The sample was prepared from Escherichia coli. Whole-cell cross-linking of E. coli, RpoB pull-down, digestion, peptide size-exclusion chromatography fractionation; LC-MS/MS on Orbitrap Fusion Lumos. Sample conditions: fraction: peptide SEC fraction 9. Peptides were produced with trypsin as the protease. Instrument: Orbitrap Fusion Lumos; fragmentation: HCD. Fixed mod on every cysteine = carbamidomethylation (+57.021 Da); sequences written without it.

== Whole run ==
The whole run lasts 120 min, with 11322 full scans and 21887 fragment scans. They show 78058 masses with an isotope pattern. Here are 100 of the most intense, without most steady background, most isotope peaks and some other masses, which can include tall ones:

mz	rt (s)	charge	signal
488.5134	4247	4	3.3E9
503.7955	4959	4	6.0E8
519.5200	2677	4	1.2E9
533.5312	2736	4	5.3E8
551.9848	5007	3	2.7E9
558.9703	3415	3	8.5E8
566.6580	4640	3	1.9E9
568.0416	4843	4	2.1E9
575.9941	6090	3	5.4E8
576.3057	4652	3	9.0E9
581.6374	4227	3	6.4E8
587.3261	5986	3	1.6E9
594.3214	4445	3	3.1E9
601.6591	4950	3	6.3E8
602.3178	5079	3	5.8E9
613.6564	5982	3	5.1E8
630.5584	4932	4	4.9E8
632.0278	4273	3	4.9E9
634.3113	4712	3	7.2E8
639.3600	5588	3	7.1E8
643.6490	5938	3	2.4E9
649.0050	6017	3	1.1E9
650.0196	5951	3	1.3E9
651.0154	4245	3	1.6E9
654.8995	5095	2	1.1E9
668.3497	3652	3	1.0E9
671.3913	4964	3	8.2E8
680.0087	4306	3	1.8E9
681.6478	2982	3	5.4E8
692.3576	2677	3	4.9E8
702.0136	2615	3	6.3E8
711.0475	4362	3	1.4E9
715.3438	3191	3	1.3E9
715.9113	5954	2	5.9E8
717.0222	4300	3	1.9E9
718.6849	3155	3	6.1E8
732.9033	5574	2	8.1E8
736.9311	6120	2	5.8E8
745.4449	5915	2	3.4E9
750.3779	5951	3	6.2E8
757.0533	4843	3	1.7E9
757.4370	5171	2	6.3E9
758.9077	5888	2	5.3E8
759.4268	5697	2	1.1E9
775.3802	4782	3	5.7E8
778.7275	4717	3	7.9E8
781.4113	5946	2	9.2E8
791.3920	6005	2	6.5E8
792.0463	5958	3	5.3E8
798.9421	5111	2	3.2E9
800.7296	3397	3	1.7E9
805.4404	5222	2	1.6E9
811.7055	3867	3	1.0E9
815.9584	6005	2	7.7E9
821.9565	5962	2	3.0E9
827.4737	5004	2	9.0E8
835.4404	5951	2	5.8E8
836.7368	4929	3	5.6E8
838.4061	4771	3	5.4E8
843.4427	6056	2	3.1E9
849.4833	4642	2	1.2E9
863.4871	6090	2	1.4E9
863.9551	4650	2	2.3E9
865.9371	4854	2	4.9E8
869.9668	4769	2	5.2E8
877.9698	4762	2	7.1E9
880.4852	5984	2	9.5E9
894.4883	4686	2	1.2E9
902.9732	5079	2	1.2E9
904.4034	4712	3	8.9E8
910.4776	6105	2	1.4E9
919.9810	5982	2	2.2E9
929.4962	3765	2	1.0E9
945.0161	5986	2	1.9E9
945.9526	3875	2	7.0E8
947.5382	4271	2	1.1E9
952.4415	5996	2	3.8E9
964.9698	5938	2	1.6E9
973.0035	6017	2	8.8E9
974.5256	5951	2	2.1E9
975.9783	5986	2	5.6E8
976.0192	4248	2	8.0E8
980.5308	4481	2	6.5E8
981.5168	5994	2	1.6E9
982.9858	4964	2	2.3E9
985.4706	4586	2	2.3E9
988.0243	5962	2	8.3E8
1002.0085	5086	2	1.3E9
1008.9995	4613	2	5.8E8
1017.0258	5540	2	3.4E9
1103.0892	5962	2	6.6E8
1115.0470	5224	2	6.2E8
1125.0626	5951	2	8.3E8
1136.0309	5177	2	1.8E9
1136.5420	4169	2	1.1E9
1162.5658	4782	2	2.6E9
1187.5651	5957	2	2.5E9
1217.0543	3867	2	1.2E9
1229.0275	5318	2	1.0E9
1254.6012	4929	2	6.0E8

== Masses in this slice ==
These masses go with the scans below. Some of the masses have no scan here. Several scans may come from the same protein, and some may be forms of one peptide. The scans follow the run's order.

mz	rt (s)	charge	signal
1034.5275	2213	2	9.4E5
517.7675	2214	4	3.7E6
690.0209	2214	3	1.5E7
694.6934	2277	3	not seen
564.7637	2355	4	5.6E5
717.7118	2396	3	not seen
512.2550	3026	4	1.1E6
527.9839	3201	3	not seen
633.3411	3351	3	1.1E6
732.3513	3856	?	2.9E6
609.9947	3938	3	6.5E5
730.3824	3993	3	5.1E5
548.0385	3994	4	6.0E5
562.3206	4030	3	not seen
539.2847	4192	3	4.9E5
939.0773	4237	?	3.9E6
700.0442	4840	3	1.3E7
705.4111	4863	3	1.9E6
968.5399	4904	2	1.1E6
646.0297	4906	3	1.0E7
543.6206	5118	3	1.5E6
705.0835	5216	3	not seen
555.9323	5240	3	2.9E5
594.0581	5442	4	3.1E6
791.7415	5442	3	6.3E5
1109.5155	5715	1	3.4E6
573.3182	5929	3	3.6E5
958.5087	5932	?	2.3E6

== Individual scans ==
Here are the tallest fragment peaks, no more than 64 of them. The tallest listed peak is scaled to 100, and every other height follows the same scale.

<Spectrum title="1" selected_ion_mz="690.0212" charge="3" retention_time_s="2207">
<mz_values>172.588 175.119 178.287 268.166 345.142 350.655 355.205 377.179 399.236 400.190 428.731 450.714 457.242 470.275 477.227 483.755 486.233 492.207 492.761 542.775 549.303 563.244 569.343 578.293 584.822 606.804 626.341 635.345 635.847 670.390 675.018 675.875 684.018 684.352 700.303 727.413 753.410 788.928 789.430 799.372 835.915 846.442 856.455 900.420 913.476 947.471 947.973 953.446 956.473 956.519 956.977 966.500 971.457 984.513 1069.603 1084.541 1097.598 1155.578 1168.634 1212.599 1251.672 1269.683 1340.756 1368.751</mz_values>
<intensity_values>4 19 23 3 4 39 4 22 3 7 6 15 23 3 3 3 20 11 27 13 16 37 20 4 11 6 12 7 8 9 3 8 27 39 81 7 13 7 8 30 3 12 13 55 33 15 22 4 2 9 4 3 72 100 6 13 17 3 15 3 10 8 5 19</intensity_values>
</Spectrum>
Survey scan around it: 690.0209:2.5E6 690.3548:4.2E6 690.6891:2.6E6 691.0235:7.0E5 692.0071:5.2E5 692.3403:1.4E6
Identified fragments:
175.119  y1
345.142  int. TGEG
350.655  y6²⁺
355.205  b7-H2O²⁺
377.179  y3
399.236  b3
400.190  y7²⁺
428.731  b8²⁺
450.714  y8²⁺
457.242  b9²⁺
470.275  b4
477.227  y9-H2O²⁺
483.755  b10-H2O²⁺
486.233  y9²⁺
492.207  y4
492.761  b10²⁺
542.775  y10²⁺
549.303  b11²⁺
563.244  y5
569.343  b5
578.293  y11²⁺
584.822  b12²⁺
606.804  y12²⁺
626.341  b13-H2O²⁺
635.345  b13²⁺
635.847  b13²⁺ 13C
670.390  b6
675.875  b14-H2O²⁺
684.018  precursor-H2O³⁺
684.352  precursor-NH3³⁺
700.303  y6
727.413  b7
753.410  b15²⁺
788.928  b16²⁺
789.430  b16²⁺ 13C
799.372  y7
846.442  b17²⁺
856.455  b8
900.420  y8
913.476  b9
947.471  b19²⁺
947.973  b19²⁺ 13C
953.446  y9-H2O
956.473  y19²⁺
956.519  a10
956.977  y19²⁺ 13C
966.500  b10-H2O
971.457  y9
984.513  b10
1069.603  a11
1084.541  y10
1097.598  b11
1155.578  y11
1168.634  b12
1212.599  y12
1251.672  b13-H2O
1269.683  b13
1340.756  a14
1368.751  b14
Peptide call: RIEAVTGEGAIATVHADSDR, 99%
From: Alanine--tRNA ligase (alaS, P00957)

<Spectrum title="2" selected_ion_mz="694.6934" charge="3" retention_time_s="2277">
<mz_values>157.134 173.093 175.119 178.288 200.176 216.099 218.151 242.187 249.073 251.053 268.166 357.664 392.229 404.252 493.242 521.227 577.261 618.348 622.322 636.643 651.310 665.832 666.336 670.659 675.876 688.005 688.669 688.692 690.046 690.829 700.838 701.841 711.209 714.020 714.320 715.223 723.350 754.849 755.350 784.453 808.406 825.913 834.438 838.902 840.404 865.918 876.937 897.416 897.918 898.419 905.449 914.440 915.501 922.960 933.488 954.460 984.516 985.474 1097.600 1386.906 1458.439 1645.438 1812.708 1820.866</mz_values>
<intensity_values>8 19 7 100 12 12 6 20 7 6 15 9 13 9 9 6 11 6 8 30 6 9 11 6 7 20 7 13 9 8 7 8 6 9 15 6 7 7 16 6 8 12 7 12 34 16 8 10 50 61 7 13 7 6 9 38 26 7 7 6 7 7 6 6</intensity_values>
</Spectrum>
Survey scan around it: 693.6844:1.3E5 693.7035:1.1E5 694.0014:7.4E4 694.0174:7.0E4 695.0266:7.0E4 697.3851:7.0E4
Identified fragments: no ion series assigned
Peptide call: no reliable match

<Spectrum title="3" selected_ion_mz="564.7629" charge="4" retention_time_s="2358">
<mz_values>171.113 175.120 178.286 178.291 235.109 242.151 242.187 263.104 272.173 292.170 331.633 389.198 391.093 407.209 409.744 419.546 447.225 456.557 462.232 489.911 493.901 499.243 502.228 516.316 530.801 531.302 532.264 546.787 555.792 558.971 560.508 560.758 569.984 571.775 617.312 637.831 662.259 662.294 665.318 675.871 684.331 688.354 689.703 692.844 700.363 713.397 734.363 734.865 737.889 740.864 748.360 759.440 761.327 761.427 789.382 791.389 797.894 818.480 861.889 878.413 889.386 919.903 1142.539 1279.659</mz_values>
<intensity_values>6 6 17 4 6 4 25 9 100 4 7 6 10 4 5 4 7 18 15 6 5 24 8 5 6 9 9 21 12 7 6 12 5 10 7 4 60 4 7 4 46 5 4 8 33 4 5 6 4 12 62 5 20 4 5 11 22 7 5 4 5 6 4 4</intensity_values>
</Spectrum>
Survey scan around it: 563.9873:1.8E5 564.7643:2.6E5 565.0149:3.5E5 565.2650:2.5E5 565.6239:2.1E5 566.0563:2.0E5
Identified fragments:
175.120  y1
235.109  a2
263.104  b2
272.173  y2
331.633  y5²⁺
391.093  int. CDD
456.557  b12³⁺
499.243  b13³⁺
502.228  y4
532.264  b14³⁺
560.508  precursor-NH3⁴⁺
560.758  precursor-NH3⁴⁺ 13C
571.775  b10²⁺
662.259  y5
662.294  b17³⁺
665.318  y17³⁺
684.331  b12²⁺
748.360  b13²⁺
761.327  y6
789.382  b14-NH3²⁺
797.894  b14²⁺
889.386  y7
1142.539  b10
Peptide call: FDAEAHFRPAPQQVCDDPR, 90%
From: Hydrogenase maturation factor HypD (hypD, P24192)

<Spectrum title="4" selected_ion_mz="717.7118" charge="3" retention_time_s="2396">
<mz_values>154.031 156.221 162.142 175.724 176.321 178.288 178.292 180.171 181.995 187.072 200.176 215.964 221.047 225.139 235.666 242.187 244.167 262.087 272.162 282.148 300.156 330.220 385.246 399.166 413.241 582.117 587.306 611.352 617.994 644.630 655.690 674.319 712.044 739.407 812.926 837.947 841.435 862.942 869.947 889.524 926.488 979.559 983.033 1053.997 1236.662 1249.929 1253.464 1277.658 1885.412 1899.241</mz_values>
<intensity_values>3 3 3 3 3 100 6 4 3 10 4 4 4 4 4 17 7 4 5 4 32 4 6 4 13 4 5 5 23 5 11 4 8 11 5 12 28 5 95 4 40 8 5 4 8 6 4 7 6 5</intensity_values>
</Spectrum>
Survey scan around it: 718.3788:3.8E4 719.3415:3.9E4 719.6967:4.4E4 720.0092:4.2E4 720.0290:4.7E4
Identified fragments:
187.072  b2
244.167  y2
262.087  int. GGM[Oxidation]
272.162  a3
282.148  b3-H2O
300.156  b3
385.246  a4
413.241  b4
611.352  y6
617.994  y18³⁺
655.690  y19³⁺
674.319  b7
739.407  y14²⁺
812.926  y15²⁺
837.947  y17-CH4SO²⁺
841.435  y16²⁺
869.947  y17²⁺
926.488  y18²⁺
979.559  y9
983.033  y19²⁺
1236.662  y11
Peptide call: GEILGGM[Oxidation]AAVEQPE[Methyl]KPAAQPK, 70% or GEILGGM[Oxidation]AAVEQPEK[Methyl]PAAQPK, 15% or anything else, 15%
The doubt is over which residue is modified.
From: Small ribosomal subunit protein uS3 (rpsC, P0A7V5)

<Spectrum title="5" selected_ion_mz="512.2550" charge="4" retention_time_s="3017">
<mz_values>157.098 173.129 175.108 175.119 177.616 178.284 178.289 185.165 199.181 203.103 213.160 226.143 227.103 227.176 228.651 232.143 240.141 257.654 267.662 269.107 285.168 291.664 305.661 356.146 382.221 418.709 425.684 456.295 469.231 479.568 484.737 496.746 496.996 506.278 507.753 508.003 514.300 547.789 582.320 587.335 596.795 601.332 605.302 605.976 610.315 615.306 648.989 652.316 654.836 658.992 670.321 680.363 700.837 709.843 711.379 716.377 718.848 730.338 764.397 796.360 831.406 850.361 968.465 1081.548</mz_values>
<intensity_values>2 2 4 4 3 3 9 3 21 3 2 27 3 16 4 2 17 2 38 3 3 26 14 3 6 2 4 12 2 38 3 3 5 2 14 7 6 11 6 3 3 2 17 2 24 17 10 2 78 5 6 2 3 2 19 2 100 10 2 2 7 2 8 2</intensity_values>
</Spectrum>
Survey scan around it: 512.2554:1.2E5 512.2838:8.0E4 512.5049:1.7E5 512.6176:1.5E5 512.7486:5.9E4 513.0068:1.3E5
Identified fragments:
175.119  y1
227.103  int. PE
228.651  y4²⁺
240.141  b5²⁺
285.168  b3
305.661  b6²⁺
356.146  int. PEE
382.221  b4
418.709  b8²⁺
456.295  y4
469.231  int. PEEL
479.568  y12³⁺
484.737  y8²⁺
507.753  precursor-H2O⁴⁺
508.003  precursor-NH3⁴⁺
582.320  a6
587.335  y5
596.795  y10-H2O²⁺
610.315  b6
658.992  y17³⁺
670.321  y11²⁺
709.843  y12-H2O²⁺
716.377  y6
718.848  y12²⁺
730.338  b13²⁺
831.406  y7
968.465  y8
1081.548  y9
Peptide call: AGRPPMPEELHDEMPALR, 99%
From: Flap endonuclease Xni (xni, Q8X6R9)

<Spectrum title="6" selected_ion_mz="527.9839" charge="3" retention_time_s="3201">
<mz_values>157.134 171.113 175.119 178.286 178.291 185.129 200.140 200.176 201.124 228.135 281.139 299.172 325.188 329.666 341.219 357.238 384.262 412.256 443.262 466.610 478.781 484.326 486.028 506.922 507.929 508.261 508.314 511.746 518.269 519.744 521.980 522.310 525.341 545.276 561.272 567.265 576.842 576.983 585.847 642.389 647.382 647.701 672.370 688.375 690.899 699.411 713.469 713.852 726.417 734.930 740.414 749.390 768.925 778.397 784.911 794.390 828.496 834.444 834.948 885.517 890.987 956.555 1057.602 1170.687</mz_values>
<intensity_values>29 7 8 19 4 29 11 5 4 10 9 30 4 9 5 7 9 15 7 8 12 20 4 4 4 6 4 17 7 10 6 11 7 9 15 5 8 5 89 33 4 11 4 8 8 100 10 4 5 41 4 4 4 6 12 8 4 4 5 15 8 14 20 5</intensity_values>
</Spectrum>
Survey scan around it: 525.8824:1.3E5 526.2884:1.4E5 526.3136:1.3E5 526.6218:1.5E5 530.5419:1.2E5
Identified fragments:
157.134  a2
175.119  y1
185.129  b2
200.140  int. NL-CO
228.135  int. NL
299.172  b3
341.219  int. NLL
357.238  y6²⁺
384.262  a4
412.256  b4
443.262  y8²⁺
466.610  y13³⁺
478.781  y9²⁺
484.326  y4
508.314  b5-NH3
521.980  precursor-H2O³⁺
522.310  precursor-NH3³⁺
525.341  b5
576.842  y11-H2O²⁺
585.847  y11²⁺
642.389  y12²⁺
690.899  y13-NH3²⁺
699.411  y13²⁺
713.469  y6
726.417  y14-NH3²⁺
734.930  y14²⁺
828.496  y7
885.517  y8
956.555  y9
1057.602  y10
1170.687  y11
Peptide call: LANLLTAGDTKPVLR, 99%
From: Respiratory nitrate reductase 1 beta chain (narH, P11349)

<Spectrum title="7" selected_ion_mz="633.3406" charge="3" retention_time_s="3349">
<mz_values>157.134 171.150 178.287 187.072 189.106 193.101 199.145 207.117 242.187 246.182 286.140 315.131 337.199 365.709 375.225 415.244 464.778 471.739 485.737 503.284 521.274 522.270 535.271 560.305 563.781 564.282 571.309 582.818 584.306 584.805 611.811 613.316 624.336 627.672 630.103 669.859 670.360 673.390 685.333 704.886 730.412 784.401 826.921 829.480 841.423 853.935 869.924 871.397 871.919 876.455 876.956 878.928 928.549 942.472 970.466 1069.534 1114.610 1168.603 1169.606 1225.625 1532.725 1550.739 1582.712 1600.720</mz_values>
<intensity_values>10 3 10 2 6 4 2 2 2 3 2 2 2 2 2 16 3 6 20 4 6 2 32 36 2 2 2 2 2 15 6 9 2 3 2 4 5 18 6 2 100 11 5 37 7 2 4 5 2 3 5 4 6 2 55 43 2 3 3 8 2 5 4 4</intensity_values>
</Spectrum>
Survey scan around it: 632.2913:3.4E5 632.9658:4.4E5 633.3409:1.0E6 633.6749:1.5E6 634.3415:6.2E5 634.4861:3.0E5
Identified fragments:
171.150  a2
187.072  int. GE
199.145  b2
246.182  y2
286.140  int. VGE
315.131  int. GQE
337.199  y6²⁺
365.709  y7²⁺
375.225  y3
415.244  y8²⁺
464.778  y9²⁺
485.737  b9²⁺
503.284  y4
522.270  b5
535.271  b10²⁺
560.305  y5
584.805  b11²⁺
613.316  b12²⁺
669.859  b13²⁺
670.360  b13²⁺ 13C
673.390  y6
685.333  b6
730.412  y7
784.401  b7
826.921  b16²⁺
829.480  y8
841.423  b8
876.455  b17²⁺
876.956  b17²⁺ 13C
928.549  y9
942.472  a9
970.466  b9
1069.534  b10
1114.610  y11
1168.603  b11
1169.606  b11 13C
1225.625  b12
Peptide call: VVGHEYVGEVVGIGQEVK, 99%
From: L-threonine 3-dehydrogenase (tdh, Q8XEJ1)

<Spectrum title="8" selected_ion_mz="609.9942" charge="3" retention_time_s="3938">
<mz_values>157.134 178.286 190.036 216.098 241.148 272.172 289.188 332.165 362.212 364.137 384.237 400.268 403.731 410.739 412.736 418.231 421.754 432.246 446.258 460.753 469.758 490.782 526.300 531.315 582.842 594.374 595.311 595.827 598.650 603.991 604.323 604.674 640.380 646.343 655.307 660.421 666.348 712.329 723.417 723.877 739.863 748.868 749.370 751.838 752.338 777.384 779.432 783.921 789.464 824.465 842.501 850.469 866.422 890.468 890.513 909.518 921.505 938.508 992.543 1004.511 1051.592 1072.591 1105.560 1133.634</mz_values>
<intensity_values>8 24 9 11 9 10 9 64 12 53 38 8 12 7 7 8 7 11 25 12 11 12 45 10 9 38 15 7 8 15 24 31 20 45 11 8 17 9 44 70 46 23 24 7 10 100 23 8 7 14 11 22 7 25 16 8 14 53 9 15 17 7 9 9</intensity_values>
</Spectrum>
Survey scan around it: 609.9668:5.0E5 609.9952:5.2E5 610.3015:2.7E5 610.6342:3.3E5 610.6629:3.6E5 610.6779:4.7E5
Identified fragments:
216.098  int. TN
241.148  b4²⁺
289.188  y3
362.212  b6²⁺
384.237  b3
403.731  b7-H2O²⁺
412.736  b7²⁺
418.231  y4
460.753  b8-H2O²⁺
469.758  b8²⁺
526.300  b9²⁺
531.315  y5
594.374  b5
603.991  precursor-H2O³⁺
604.323  precursor-NH3³⁺
646.343  y6
723.417  b6
777.384  y7
824.465  b7
890.468  y8
938.508  b8
1004.511  y9
1051.592  b9
1105.560  y10
Peptide call: RNLPIETNIMDLEAAK, 99%
From: Alanine--tRNA ligase (alaS, P00957)

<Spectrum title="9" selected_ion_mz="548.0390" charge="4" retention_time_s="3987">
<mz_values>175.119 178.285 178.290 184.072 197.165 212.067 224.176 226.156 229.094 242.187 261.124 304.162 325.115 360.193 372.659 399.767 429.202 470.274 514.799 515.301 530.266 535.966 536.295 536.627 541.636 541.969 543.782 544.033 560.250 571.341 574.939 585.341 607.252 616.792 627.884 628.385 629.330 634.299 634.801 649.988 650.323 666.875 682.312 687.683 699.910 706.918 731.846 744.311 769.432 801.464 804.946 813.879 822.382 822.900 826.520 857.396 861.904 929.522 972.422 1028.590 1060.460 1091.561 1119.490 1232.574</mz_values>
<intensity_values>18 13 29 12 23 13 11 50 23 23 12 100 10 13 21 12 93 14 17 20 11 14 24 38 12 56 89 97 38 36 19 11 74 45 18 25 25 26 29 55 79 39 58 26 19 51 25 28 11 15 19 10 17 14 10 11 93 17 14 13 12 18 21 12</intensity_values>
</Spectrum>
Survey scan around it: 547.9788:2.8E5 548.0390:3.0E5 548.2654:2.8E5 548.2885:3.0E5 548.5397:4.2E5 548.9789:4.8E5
Identified fragments:
175.119  y1
224.176  b2-H2O
226.156  int. PK
242.187  b2
261.124  int. PY
304.162  y2
360.193  int. PYV
372.659  y6²⁺
429.202  y7²⁺
470.274  b8-H2O²⁺
543.782  precursor-NH3⁴⁺
544.033  precursor-NH3⁴⁺ 13C
560.250  y9²⁺
574.939  y14³⁺
585.341  int. PKPYV
607.252  y5
616.792  y10²⁺
629.330  b16³⁺
649.988  y16³⁺
650.323  y16³⁺ 13C
666.875  b11²⁺
682.312  y11²⁺
687.683  y17³⁺
731.846  y12²⁺
744.311  y6
826.520  b7
857.396  y7
861.904  y14²⁺
972.422  y8
1119.490  y9
1232.574  y10
Peptide call: KLPKPYVMLFDLHGMDER, 99%
From: NADH-quinone oxidoreductase subunit C/D (nuoC, Q8XCW9)

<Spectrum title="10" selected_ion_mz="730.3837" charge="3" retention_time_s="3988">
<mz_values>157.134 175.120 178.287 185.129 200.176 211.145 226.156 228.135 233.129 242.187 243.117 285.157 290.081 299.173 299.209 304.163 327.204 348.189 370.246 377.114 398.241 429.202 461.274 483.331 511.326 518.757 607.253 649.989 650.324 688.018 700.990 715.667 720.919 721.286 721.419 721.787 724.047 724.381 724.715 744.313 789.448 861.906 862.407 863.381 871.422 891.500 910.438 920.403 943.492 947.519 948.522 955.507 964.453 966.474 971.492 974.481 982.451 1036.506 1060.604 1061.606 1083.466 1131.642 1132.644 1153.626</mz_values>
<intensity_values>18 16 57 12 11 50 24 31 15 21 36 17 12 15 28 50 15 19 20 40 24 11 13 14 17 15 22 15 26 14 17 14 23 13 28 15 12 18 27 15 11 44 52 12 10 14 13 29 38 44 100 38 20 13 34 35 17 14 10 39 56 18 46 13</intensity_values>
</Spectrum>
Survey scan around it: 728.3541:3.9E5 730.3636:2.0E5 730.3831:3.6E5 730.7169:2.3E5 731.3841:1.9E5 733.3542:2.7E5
Same neutral mass as scan 9, in a different charge state and at about the same time. Shared peaks include that scan's b2, y1, y2, y5, y6, y7²⁺, y14²⁺ and y16³⁺.
Identified fragments:
175.120  y1
242.187  b2
304.163  y2
429.202  y7²⁺
607.253  y5
649.989  y16³⁺
650.324  y16³⁺ 13C
724.381  precursor-H2O³⁺
724.715  precursor-H2O³⁺ 13C
744.313  y6
861.906  y14²⁺
862.407  y14²⁺ 13C
943.492  b16²⁺
974.481  y16²⁺
Peptide call: KLPKPYVMLFDLHGMDER, 90%
From: NADH-quinone oxidoreductase subunit C/D (nuoC, Q8XCW9)

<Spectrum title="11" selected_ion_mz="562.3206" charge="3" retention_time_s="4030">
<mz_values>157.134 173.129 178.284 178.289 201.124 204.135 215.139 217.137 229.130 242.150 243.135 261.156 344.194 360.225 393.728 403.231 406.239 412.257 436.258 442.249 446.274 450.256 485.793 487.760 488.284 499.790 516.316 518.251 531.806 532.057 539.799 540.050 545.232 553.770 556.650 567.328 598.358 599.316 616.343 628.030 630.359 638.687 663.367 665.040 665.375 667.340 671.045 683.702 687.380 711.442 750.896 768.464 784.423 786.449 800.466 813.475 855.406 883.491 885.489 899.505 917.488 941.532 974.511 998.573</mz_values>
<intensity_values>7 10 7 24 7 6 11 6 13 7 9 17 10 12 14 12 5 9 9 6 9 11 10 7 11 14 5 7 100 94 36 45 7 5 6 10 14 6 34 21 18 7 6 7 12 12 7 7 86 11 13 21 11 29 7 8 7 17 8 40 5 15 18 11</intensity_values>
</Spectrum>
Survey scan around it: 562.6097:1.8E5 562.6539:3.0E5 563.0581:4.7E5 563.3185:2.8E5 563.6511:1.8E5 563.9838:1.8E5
Identified fragments:
204.135  y2
261.156  y3
344.194  y7²⁺
360.225  y4
393.728  y8²⁺
450.256  b9²⁺
487.760  y10²⁺
488.284  y5
499.790  b10²⁺
556.650  precursor-NH3³⁺
598.358  b6
599.316  y6-NH3
616.343  y6
663.367  b13²⁺
687.380  y7
711.442  b7
768.464  b8
786.449  y8
899.505  b9
917.488  y9
974.511  y10
998.573  b10
Peptide call: VKAGELIGMVAQQVGGK, 99%
From: Alanine--tRNA ligase (alaS, P00957)

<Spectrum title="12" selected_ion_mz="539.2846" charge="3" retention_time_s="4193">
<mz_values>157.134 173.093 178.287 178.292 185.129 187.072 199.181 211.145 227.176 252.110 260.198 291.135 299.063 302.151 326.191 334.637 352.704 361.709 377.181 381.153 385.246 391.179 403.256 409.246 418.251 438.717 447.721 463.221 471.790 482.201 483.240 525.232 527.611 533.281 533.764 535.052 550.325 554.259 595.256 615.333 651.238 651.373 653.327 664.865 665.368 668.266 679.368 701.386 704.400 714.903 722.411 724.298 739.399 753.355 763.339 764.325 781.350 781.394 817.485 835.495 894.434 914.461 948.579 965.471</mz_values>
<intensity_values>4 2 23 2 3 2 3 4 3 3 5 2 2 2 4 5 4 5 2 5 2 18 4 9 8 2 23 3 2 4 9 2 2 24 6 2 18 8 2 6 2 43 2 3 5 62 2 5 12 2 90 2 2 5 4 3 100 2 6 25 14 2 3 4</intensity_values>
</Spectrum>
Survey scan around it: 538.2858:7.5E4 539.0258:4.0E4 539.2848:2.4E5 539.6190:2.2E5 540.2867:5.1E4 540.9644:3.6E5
Identified fragments:
157.134  int. LA-CO
173.093  int. AT
185.129  int. LA
187.072  int. GE
199.181  int. LL-CO
227.176  int. LL
252.110  b2
260.198  y2
291.135  int. FE[Methyl]
326.191  y5²⁺
334.637  b6²⁺
352.704  y6-H2O²⁺
361.709  y6²⁺
381.153  b3
385.246  y3-H2O
391.179  b7²⁺
403.256  y3
409.246  y7-H2O²⁺
418.251  y7²⁺
438.717  b8-H2O²⁺
447.721  b8²⁺
463.221  int. ATFE[Methyl]
482.201  b4
483.240  b9²⁺
533.281  precursor-H2O³⁺
533.764  b10²⁺
550.325  y4
651.238  b6-NH3
651.373  y5
668.266  b6
704.400  y6-H2O
722.411  y6
753.355  a7
763.339  b7-H2O
764.325  b7-NH3
781.350  b7
817.485  y7-H2O
835.495  y7
894.434  b8
948.579  y8
965.471  b9
Peptide call: NHETGELLATFE[Methyl]LK, 90%
From: Aconitate hydratase B (acnB, P36683)

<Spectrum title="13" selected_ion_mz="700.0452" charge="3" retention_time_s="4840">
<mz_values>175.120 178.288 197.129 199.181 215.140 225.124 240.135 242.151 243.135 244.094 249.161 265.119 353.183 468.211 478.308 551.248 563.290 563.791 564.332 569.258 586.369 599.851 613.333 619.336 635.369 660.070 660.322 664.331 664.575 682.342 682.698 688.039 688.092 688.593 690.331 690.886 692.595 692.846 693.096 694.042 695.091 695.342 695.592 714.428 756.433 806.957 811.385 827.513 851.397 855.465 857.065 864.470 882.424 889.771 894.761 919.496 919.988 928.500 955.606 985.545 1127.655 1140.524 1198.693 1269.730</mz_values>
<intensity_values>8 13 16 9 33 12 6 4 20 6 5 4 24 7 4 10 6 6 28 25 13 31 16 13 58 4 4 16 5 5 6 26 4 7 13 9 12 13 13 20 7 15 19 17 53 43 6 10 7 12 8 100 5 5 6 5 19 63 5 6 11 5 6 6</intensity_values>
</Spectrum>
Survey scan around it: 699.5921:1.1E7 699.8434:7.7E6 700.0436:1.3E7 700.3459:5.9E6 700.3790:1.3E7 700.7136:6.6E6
Identified fragments:
175.120  y1
215.140  a2
225.124  b2-H2O
242.151  int. LQ
243.135  b2
244.094  int. QD
353.183  b3-H2O
468.211  b4-H2O
478.308  y8²⁺
564.332  y10²⁺
569.258  b5-H2O
586.369  y5
599.851  y11²⁺
619.336  y17³⁺
635.369  y12²⁺
682.342  b6-H2O
690.886  y13-H2O²⁺
694.042  precursor-H2O³⁺
714.428  y6
756.433  y14²⁺
806.957  y15²⁺
811.385  b7-H2O
827.513  y7
855.465  y16-H2O²⁺
864.470  y16²⁺
882.424  b8-H2O
919.496  y17-H2O²⁺
919.988  y17-NH3²⁺
928.500  y17²⁺
955.606  y8
1127.655  y10
1198.693  y11
1269.730  y12
Peptide call: ELQDTLEAAGDKLQANLLR, 99%
From: Chromosome partition protein MukF (mukF, P60293)

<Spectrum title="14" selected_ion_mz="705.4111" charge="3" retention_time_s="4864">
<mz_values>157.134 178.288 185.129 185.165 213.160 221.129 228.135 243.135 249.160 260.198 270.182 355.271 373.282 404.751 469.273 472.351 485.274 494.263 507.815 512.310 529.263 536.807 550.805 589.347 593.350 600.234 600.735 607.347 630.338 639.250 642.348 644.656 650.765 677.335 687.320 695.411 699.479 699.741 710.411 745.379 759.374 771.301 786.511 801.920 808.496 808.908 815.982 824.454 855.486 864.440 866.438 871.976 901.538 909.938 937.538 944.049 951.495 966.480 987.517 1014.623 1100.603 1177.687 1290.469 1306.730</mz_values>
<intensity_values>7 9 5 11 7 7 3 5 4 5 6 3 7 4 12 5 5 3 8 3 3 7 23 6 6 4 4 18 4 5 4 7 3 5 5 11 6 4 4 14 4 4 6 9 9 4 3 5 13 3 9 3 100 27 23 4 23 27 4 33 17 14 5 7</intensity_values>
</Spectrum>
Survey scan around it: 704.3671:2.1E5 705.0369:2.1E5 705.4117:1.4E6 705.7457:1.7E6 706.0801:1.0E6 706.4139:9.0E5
Identified fragments:
185.165  int. IV-CO
213.160  int. IV
228.135  b2
243.135  int. IE
260.198  y2
355.271  y3-H2O
373.282  y3
404.751  b7²⁺
469.273  b8²⁺
472.351  y4
485.274  b4
507.815  y9²⁺
550.805  b9²⁺
589.347  y10²⁺
607.347  b10²⁺
695.411  b6
699.479  y6
699.741  precursor-NH3³⁺
710.411  y12²⁺
786.511  y7
808.496  b7
901.538  y8
937.538  b8
944.049  y16²⁺
1014.623  y9
1100.603  b9
1177.687  y10
1306.730  y11
Peptide call: LNKEPIIEYLN[Deamidated]SNIVLLK, 99%
From: Aconitate hydratase B (acnB, P36683)

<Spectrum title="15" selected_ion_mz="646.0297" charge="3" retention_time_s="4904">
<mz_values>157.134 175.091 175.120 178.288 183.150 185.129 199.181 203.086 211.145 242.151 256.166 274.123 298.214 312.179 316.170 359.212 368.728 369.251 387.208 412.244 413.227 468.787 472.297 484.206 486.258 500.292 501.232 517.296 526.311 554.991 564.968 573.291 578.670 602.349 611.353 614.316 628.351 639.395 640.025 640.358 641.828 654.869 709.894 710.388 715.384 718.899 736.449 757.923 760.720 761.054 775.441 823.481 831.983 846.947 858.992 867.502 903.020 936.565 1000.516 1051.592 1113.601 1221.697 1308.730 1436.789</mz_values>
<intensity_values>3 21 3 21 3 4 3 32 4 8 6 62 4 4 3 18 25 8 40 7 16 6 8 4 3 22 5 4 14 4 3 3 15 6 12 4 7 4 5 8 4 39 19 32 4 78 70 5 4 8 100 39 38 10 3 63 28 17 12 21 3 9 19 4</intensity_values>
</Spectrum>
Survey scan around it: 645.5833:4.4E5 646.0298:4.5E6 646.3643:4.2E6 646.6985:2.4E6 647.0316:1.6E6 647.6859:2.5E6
Identified fragments:
157.134  int. AL-CO
175.091  a2
175.120  y1
183.150  int. PI-CO
185.129  int. AL
203.086  b2
211.145  int. PI
242.151  int. IQ
256.166  int. AAL
274.123  b3
298.214  int. ALI
312.179  y2
359.212  a4
368.728  y6²⁺
369.251  int. AALI
387.208  b4
412.244  y7²⁺
413.227  y3
468.787  y8²⁺
472.297  a5
500.292  b5
517.296  y9-H2O²⁺
526.311  y4
554.991  y15³⁺
578.670  y16³⁺
602.349  y11-H2O²⁺
611.353  y11²⁺
628.351  b6
639.395  y5
640.025  precursor-H2O³⁺
640.358  precursor-NH3³⁺
654.869  y12²⁺
709.894  y13-H2O²⁺
710.388  y13-NH3²⁺
715.384  b7
718.899  y13²⁺
736.449  y6
775.441  y14²⁺
823.481  y7
831.983  y15²⁺
858.992  y16-NH3²⁺
867.502  y16²⁺
903.020  y17²⁺
936.565  y8
1000.516  b10
1051.592  y9
1113.601  b11
1221.697  y11
1308.730  y12
1436.789  y13
Peptide call: MAALIQSGLDLSPIITHR, 99%
From: L-threonine 3-dehydrogenase (tdh, Q8XEJ1)

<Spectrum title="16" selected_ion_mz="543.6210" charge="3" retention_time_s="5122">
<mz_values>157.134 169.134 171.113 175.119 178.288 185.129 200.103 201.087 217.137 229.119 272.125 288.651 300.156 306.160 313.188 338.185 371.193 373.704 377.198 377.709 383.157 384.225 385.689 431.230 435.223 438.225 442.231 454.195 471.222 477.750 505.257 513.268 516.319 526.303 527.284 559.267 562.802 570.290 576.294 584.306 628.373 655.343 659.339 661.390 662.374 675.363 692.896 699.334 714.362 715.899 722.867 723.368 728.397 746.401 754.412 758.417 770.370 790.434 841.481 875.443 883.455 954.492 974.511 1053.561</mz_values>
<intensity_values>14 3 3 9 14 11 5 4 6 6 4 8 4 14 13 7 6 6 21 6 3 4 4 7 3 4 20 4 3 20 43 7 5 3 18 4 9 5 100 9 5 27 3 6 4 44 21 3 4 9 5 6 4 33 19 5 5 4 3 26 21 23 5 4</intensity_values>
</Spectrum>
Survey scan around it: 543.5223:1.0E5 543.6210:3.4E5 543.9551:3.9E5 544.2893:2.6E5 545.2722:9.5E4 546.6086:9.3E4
Identified fragments:
157.134  a2
171.113  int. AV
175.119  y1
185.129  b2
200.103  int. QA
201.087  int. AE
229.119  int. VE
272.125  int. AEA
288.651  y5²⁺
300.156  int. AVE
306.160  y2
313.188  b3
338.185  y6²⁺
371.193  int. EAAV
373.704  y7²⁺
377.198  y3
384.225  b4
438.225  y8²⁺
442.231  int. LQAE
505.257  y4
513.268  b5
559.267  y5-NH3
576.294  y5
584.306  b6
655.343  b7
675.363  y6
722.867  y14²⁺
723.368  y14²⁺ 13C
746.401  y7
754.412  b8
875.443  y8
883.455  b9
954.492  b10
974.511  y9
1053.561  b11
Peptide call: ALQAEAAVEAVAQAMR, 99%
From: L-seryl-tRNA(Sec) selenium transferase (selA, P0A822)
Another precursor seems to contribute: SLLREEIEGSGILSK [z=3] - y7 661.390, b6 728.397, y8 790.434, b7 841.481

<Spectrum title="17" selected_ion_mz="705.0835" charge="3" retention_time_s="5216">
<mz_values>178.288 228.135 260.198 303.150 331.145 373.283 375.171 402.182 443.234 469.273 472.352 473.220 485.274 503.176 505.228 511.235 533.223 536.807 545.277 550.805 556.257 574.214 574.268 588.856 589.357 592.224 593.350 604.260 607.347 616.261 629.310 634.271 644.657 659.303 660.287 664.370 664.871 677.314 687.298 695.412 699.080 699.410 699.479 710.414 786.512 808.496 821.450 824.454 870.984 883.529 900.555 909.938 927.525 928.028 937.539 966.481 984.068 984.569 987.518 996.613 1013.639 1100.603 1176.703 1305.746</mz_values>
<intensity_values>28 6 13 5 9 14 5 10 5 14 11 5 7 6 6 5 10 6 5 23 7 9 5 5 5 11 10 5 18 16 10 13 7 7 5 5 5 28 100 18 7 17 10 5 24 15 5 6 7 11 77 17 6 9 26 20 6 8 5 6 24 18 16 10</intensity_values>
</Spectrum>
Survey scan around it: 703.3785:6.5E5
Relative to scan 14, this peptide measures about 0.98 Da lighter. Shared peaks include that scan's b9, b9²⁺, b10²⁺, y2, y3, y4, y6 and y7. Shifted by that mass, divided by the ion's charge: scan 14's y8 to 900.555, y9 to 1013.639, y10 to 1176.703, y10²⁺ to 588.856, y11 to 1305.746.
Identified fragments:
228.135  b2
260.198  y2
373.283  y3
469.273  b8²⁺
472.352  y4
485.274  b4
550.805  b9²⁺
588.856  y10²⁺
589.357  y10²⁺ 13C
607.347  b10²⁺
664.370  b11²⁺
664.871  b11²⁺ 13C
695.412  b6
699.080  precursor-H2O³⁺
699.410  precursor-NH3³⁺
699.479  y6
786.512  y7
808.496  b7
821.450  b14²⁺
870.984  b15²⁺
883.529  y8-NH3
900.555  y8
927.525  b16²⁺
928.028  b16²⁺ 13C
937.539  b8
984.068  b17²⁺
984.569  b17²⁺ 13C
996.613  y9-NH3
1013.639  y9
1100.603  b9
1176.703  y10
1305.746  y11
Peptide call: LNKEPIIEYLNSNIVLLK, 99%
From: Aconitate hydratase B (acnB, P36683)

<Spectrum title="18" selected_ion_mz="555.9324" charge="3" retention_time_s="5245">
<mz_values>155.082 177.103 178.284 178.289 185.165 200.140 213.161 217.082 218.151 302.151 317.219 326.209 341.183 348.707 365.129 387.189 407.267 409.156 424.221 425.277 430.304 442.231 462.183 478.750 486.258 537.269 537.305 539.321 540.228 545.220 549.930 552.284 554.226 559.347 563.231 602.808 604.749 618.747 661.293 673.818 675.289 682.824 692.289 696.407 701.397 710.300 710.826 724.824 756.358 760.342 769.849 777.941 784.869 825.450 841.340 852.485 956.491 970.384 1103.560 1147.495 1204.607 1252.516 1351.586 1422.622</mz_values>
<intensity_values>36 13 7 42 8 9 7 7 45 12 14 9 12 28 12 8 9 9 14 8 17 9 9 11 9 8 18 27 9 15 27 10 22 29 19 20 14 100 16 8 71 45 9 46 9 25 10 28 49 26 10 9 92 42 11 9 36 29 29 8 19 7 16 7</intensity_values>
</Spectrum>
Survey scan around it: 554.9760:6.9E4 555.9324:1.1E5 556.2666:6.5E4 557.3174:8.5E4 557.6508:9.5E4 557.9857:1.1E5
Identified fragments:
155.082  b2
185.165  int. LV-CO
200.140  y2-H2O
213.161  int. LV
218.151  y2
302.151  b3
317.219  y3
348.707  y6²⁺
365.129  int. GFC
409.156  int. FCT
430.304  y4
462.183  b4
478.750  y8²⁺
545.220  b5-H2O
549.930  precursor-H2O³⁺
552.284  y9²⁺
554.226  b9²⁺
559.347  y5
563.231  b5
602.808  y10²⁺
618.747  b10²⁺
673.818  y11-H2O²⁺
675.289  b11²⁺
682.824  y11²⁺
692.289  b6-H2O
696.407  y6
710.300  b6
724.824  b12²⁺
756.358  y12²⁺
760.342  b13²⁺
784.869  y13²⁺
825.450  y7
841.340  b7
956.491  y8
970.384  b8
1103.560  y9
1204.607  y10
Peptide call: PGFCTFMEHELVAK, 99%
From: Sulfur carrier protein TusA (tusA, P0A892)

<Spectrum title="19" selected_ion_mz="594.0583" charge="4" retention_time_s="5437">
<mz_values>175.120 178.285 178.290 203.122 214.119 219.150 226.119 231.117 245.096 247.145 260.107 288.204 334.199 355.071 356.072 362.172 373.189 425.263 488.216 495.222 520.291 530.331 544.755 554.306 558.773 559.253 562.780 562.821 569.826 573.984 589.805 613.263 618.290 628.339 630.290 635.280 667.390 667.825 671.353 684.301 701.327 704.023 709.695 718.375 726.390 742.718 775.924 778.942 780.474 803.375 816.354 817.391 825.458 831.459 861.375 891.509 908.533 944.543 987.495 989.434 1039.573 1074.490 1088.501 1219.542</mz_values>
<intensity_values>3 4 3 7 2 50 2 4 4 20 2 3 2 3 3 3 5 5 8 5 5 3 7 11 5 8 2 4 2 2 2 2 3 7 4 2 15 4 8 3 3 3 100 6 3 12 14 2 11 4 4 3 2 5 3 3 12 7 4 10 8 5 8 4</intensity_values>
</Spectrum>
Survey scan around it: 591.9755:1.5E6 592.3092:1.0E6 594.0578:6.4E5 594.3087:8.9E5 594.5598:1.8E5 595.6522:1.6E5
Identified fragments:
175.120  y1
203.122  int. VM-CO
219.150  a2
231.117  int. VM
247.145  b2
260.107  int. MQ
288.204  y2
334.199  y5²⁺
362.172  b3
373.189  int. MQL
425.263  y3
488.216  int. EQVM
520.291  y8²⁺
554.306  y4
569.826  y9²⁺
573.984  y14³⁺
589.805  precursor-NH3⁴⁺
618.290  b10²⁺
628.339  y15³⁺
667.390  y5
667.825  b11²⁺
671.353  y16³⁺
709.695  y17³⁺
742.718  y18³⁺
780.474  y6
891.509  y7-NH3
908.533  y7
1039.573  y8
Peptide call: FVDEYRAPEQVMQLIEHLR, 99%
From: Hydrogenase maturation factor HypD (hypD, P24192)

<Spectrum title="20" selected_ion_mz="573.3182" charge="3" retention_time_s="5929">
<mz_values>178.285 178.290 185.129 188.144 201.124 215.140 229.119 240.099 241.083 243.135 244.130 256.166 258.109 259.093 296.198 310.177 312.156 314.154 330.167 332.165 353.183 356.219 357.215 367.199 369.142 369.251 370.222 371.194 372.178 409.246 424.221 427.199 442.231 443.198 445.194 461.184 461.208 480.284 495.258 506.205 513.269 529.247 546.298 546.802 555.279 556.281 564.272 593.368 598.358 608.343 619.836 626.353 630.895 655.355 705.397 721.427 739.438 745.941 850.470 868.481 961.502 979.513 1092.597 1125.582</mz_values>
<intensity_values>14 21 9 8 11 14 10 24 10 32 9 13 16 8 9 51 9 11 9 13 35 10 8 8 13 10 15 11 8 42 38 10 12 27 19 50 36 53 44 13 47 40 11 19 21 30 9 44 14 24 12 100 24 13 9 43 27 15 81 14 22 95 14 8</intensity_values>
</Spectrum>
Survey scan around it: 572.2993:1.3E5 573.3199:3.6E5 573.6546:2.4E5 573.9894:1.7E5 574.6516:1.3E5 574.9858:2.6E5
Identified fragments:
185.129  int. LA
215.140  int. IE-CO
240.099  b2-H2O
241.083  b2-NH3
243.135  int. IE
256.166  int. LAA
258.109  b2
259.093  int. EE
310.177  y2
353.183  b3-H2O
356.219  int. IIE
369.251  int. LAAI
371.194  b3
372.178  int. IEE
409.246  y3
424.221  b4-H2O
442.231  b4
480.284  y4
495.258  b5-H2O
513.269  b5
546.802  y9²⁺
593.368  y5
598.358  a6
608.343  b6-H2O
626.353  b6
721.427  y6
739.438  b7
850.470  y7
868.481  b8
961.502  y8-H2O
979.513  y8
1092.597  y9
1125.582  b10
Peptide call: EQLAAIIEEQLAVYK, 99%
From: Chromosome partition protein MukF (mukF, P60293)

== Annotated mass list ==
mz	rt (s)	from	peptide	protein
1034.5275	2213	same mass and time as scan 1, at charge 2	RIEAVTGEGAIATVHADSDR	alaS
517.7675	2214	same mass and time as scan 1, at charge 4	RIEAVTGEGAIATVHADSDR	alaS
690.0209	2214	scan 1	RIEAVTGEGAIATVHADSDR	alaS
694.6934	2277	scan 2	unknown	-
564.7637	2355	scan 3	FDAEAHFRPAPQQVCDDPR	hypD
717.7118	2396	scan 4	GEILGGM[Oxidation]AAVEQPE[Methyl]KPAAQPK (site uncertain)	rpsC
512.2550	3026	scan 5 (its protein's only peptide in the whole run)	AGRPPMPEELHDEMPALR	xni (rests on one peptide)
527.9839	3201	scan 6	LANLLTAGDTKPVLR	narH
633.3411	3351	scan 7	VVGHEYVGEVVGIGQEVK	tdh
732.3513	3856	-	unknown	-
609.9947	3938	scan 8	RNLPIETNIMDLEAAK	alaS
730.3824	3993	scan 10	KLPKPYVMLFDLHGMDER	nuoC
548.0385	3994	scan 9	KLPKPYVMLFDLHGMDER	nuoC
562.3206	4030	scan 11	VKAGELIGMVAQQVGGK	alaS
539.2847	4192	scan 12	NHETGELLATFE[Methyl]LK	acnB
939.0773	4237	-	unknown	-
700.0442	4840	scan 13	ELQDTLEAAGDKLQANLLR	mukF
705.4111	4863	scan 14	LNKEPIIEYLN[Deamidated]SNIVLLK	acnB
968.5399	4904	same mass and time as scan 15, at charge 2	MAALIQSGLDLSPIITHR	tdh
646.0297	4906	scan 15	MAALIQSGLDLSPIITHR	tdh
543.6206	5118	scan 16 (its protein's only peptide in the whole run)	ALQAEAAVEAVAQAMR	selA (rests on one peptide)
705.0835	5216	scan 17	LNKEPIIEYLNSNIVLLK	acnB
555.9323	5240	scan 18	PGFCTFMEHELVAK	tusA
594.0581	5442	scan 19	FVDEYRAPEQVMQLIEHLR	hypD
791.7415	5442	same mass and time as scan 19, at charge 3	FVDEYRAPEQVMQLIEHLR	hypD
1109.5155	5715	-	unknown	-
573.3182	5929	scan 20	EQLAAIIEEQLAVYK	mukF
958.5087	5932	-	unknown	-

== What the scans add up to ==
- Scans 1, 8 and 11: 3 peptides of Alanine--tRNA ligase (alaS, P00957). These scans cover residues 622-637, 694-713 and 826-842 of its 876 residues.
- Scans 3 and 19: 2 peptides of Hydrogenase maturation factor HypD (hypD, P24192). These scans cover residues 3-21 and 302-320 of its 373 residues.
- Scans 7 and 15: 2 peptides of L-threonine 3-dehydrogenase (tdh, Q8XEJ1). These scans cover residues 60-77 and 298-315 of its 341 residues.
- Scans 12, 14 and 17: 2 peptides of Aconitate hydratase B (acnB, P36683). These scans cover residues 318-331 and 611-628 of its 865 residues.
- Scans 13 and 20: 2 peptides of Chromosome partition protein MukF (mukF, P60293). These scans cover residues 217-235 and 356-370 of its 440 residues.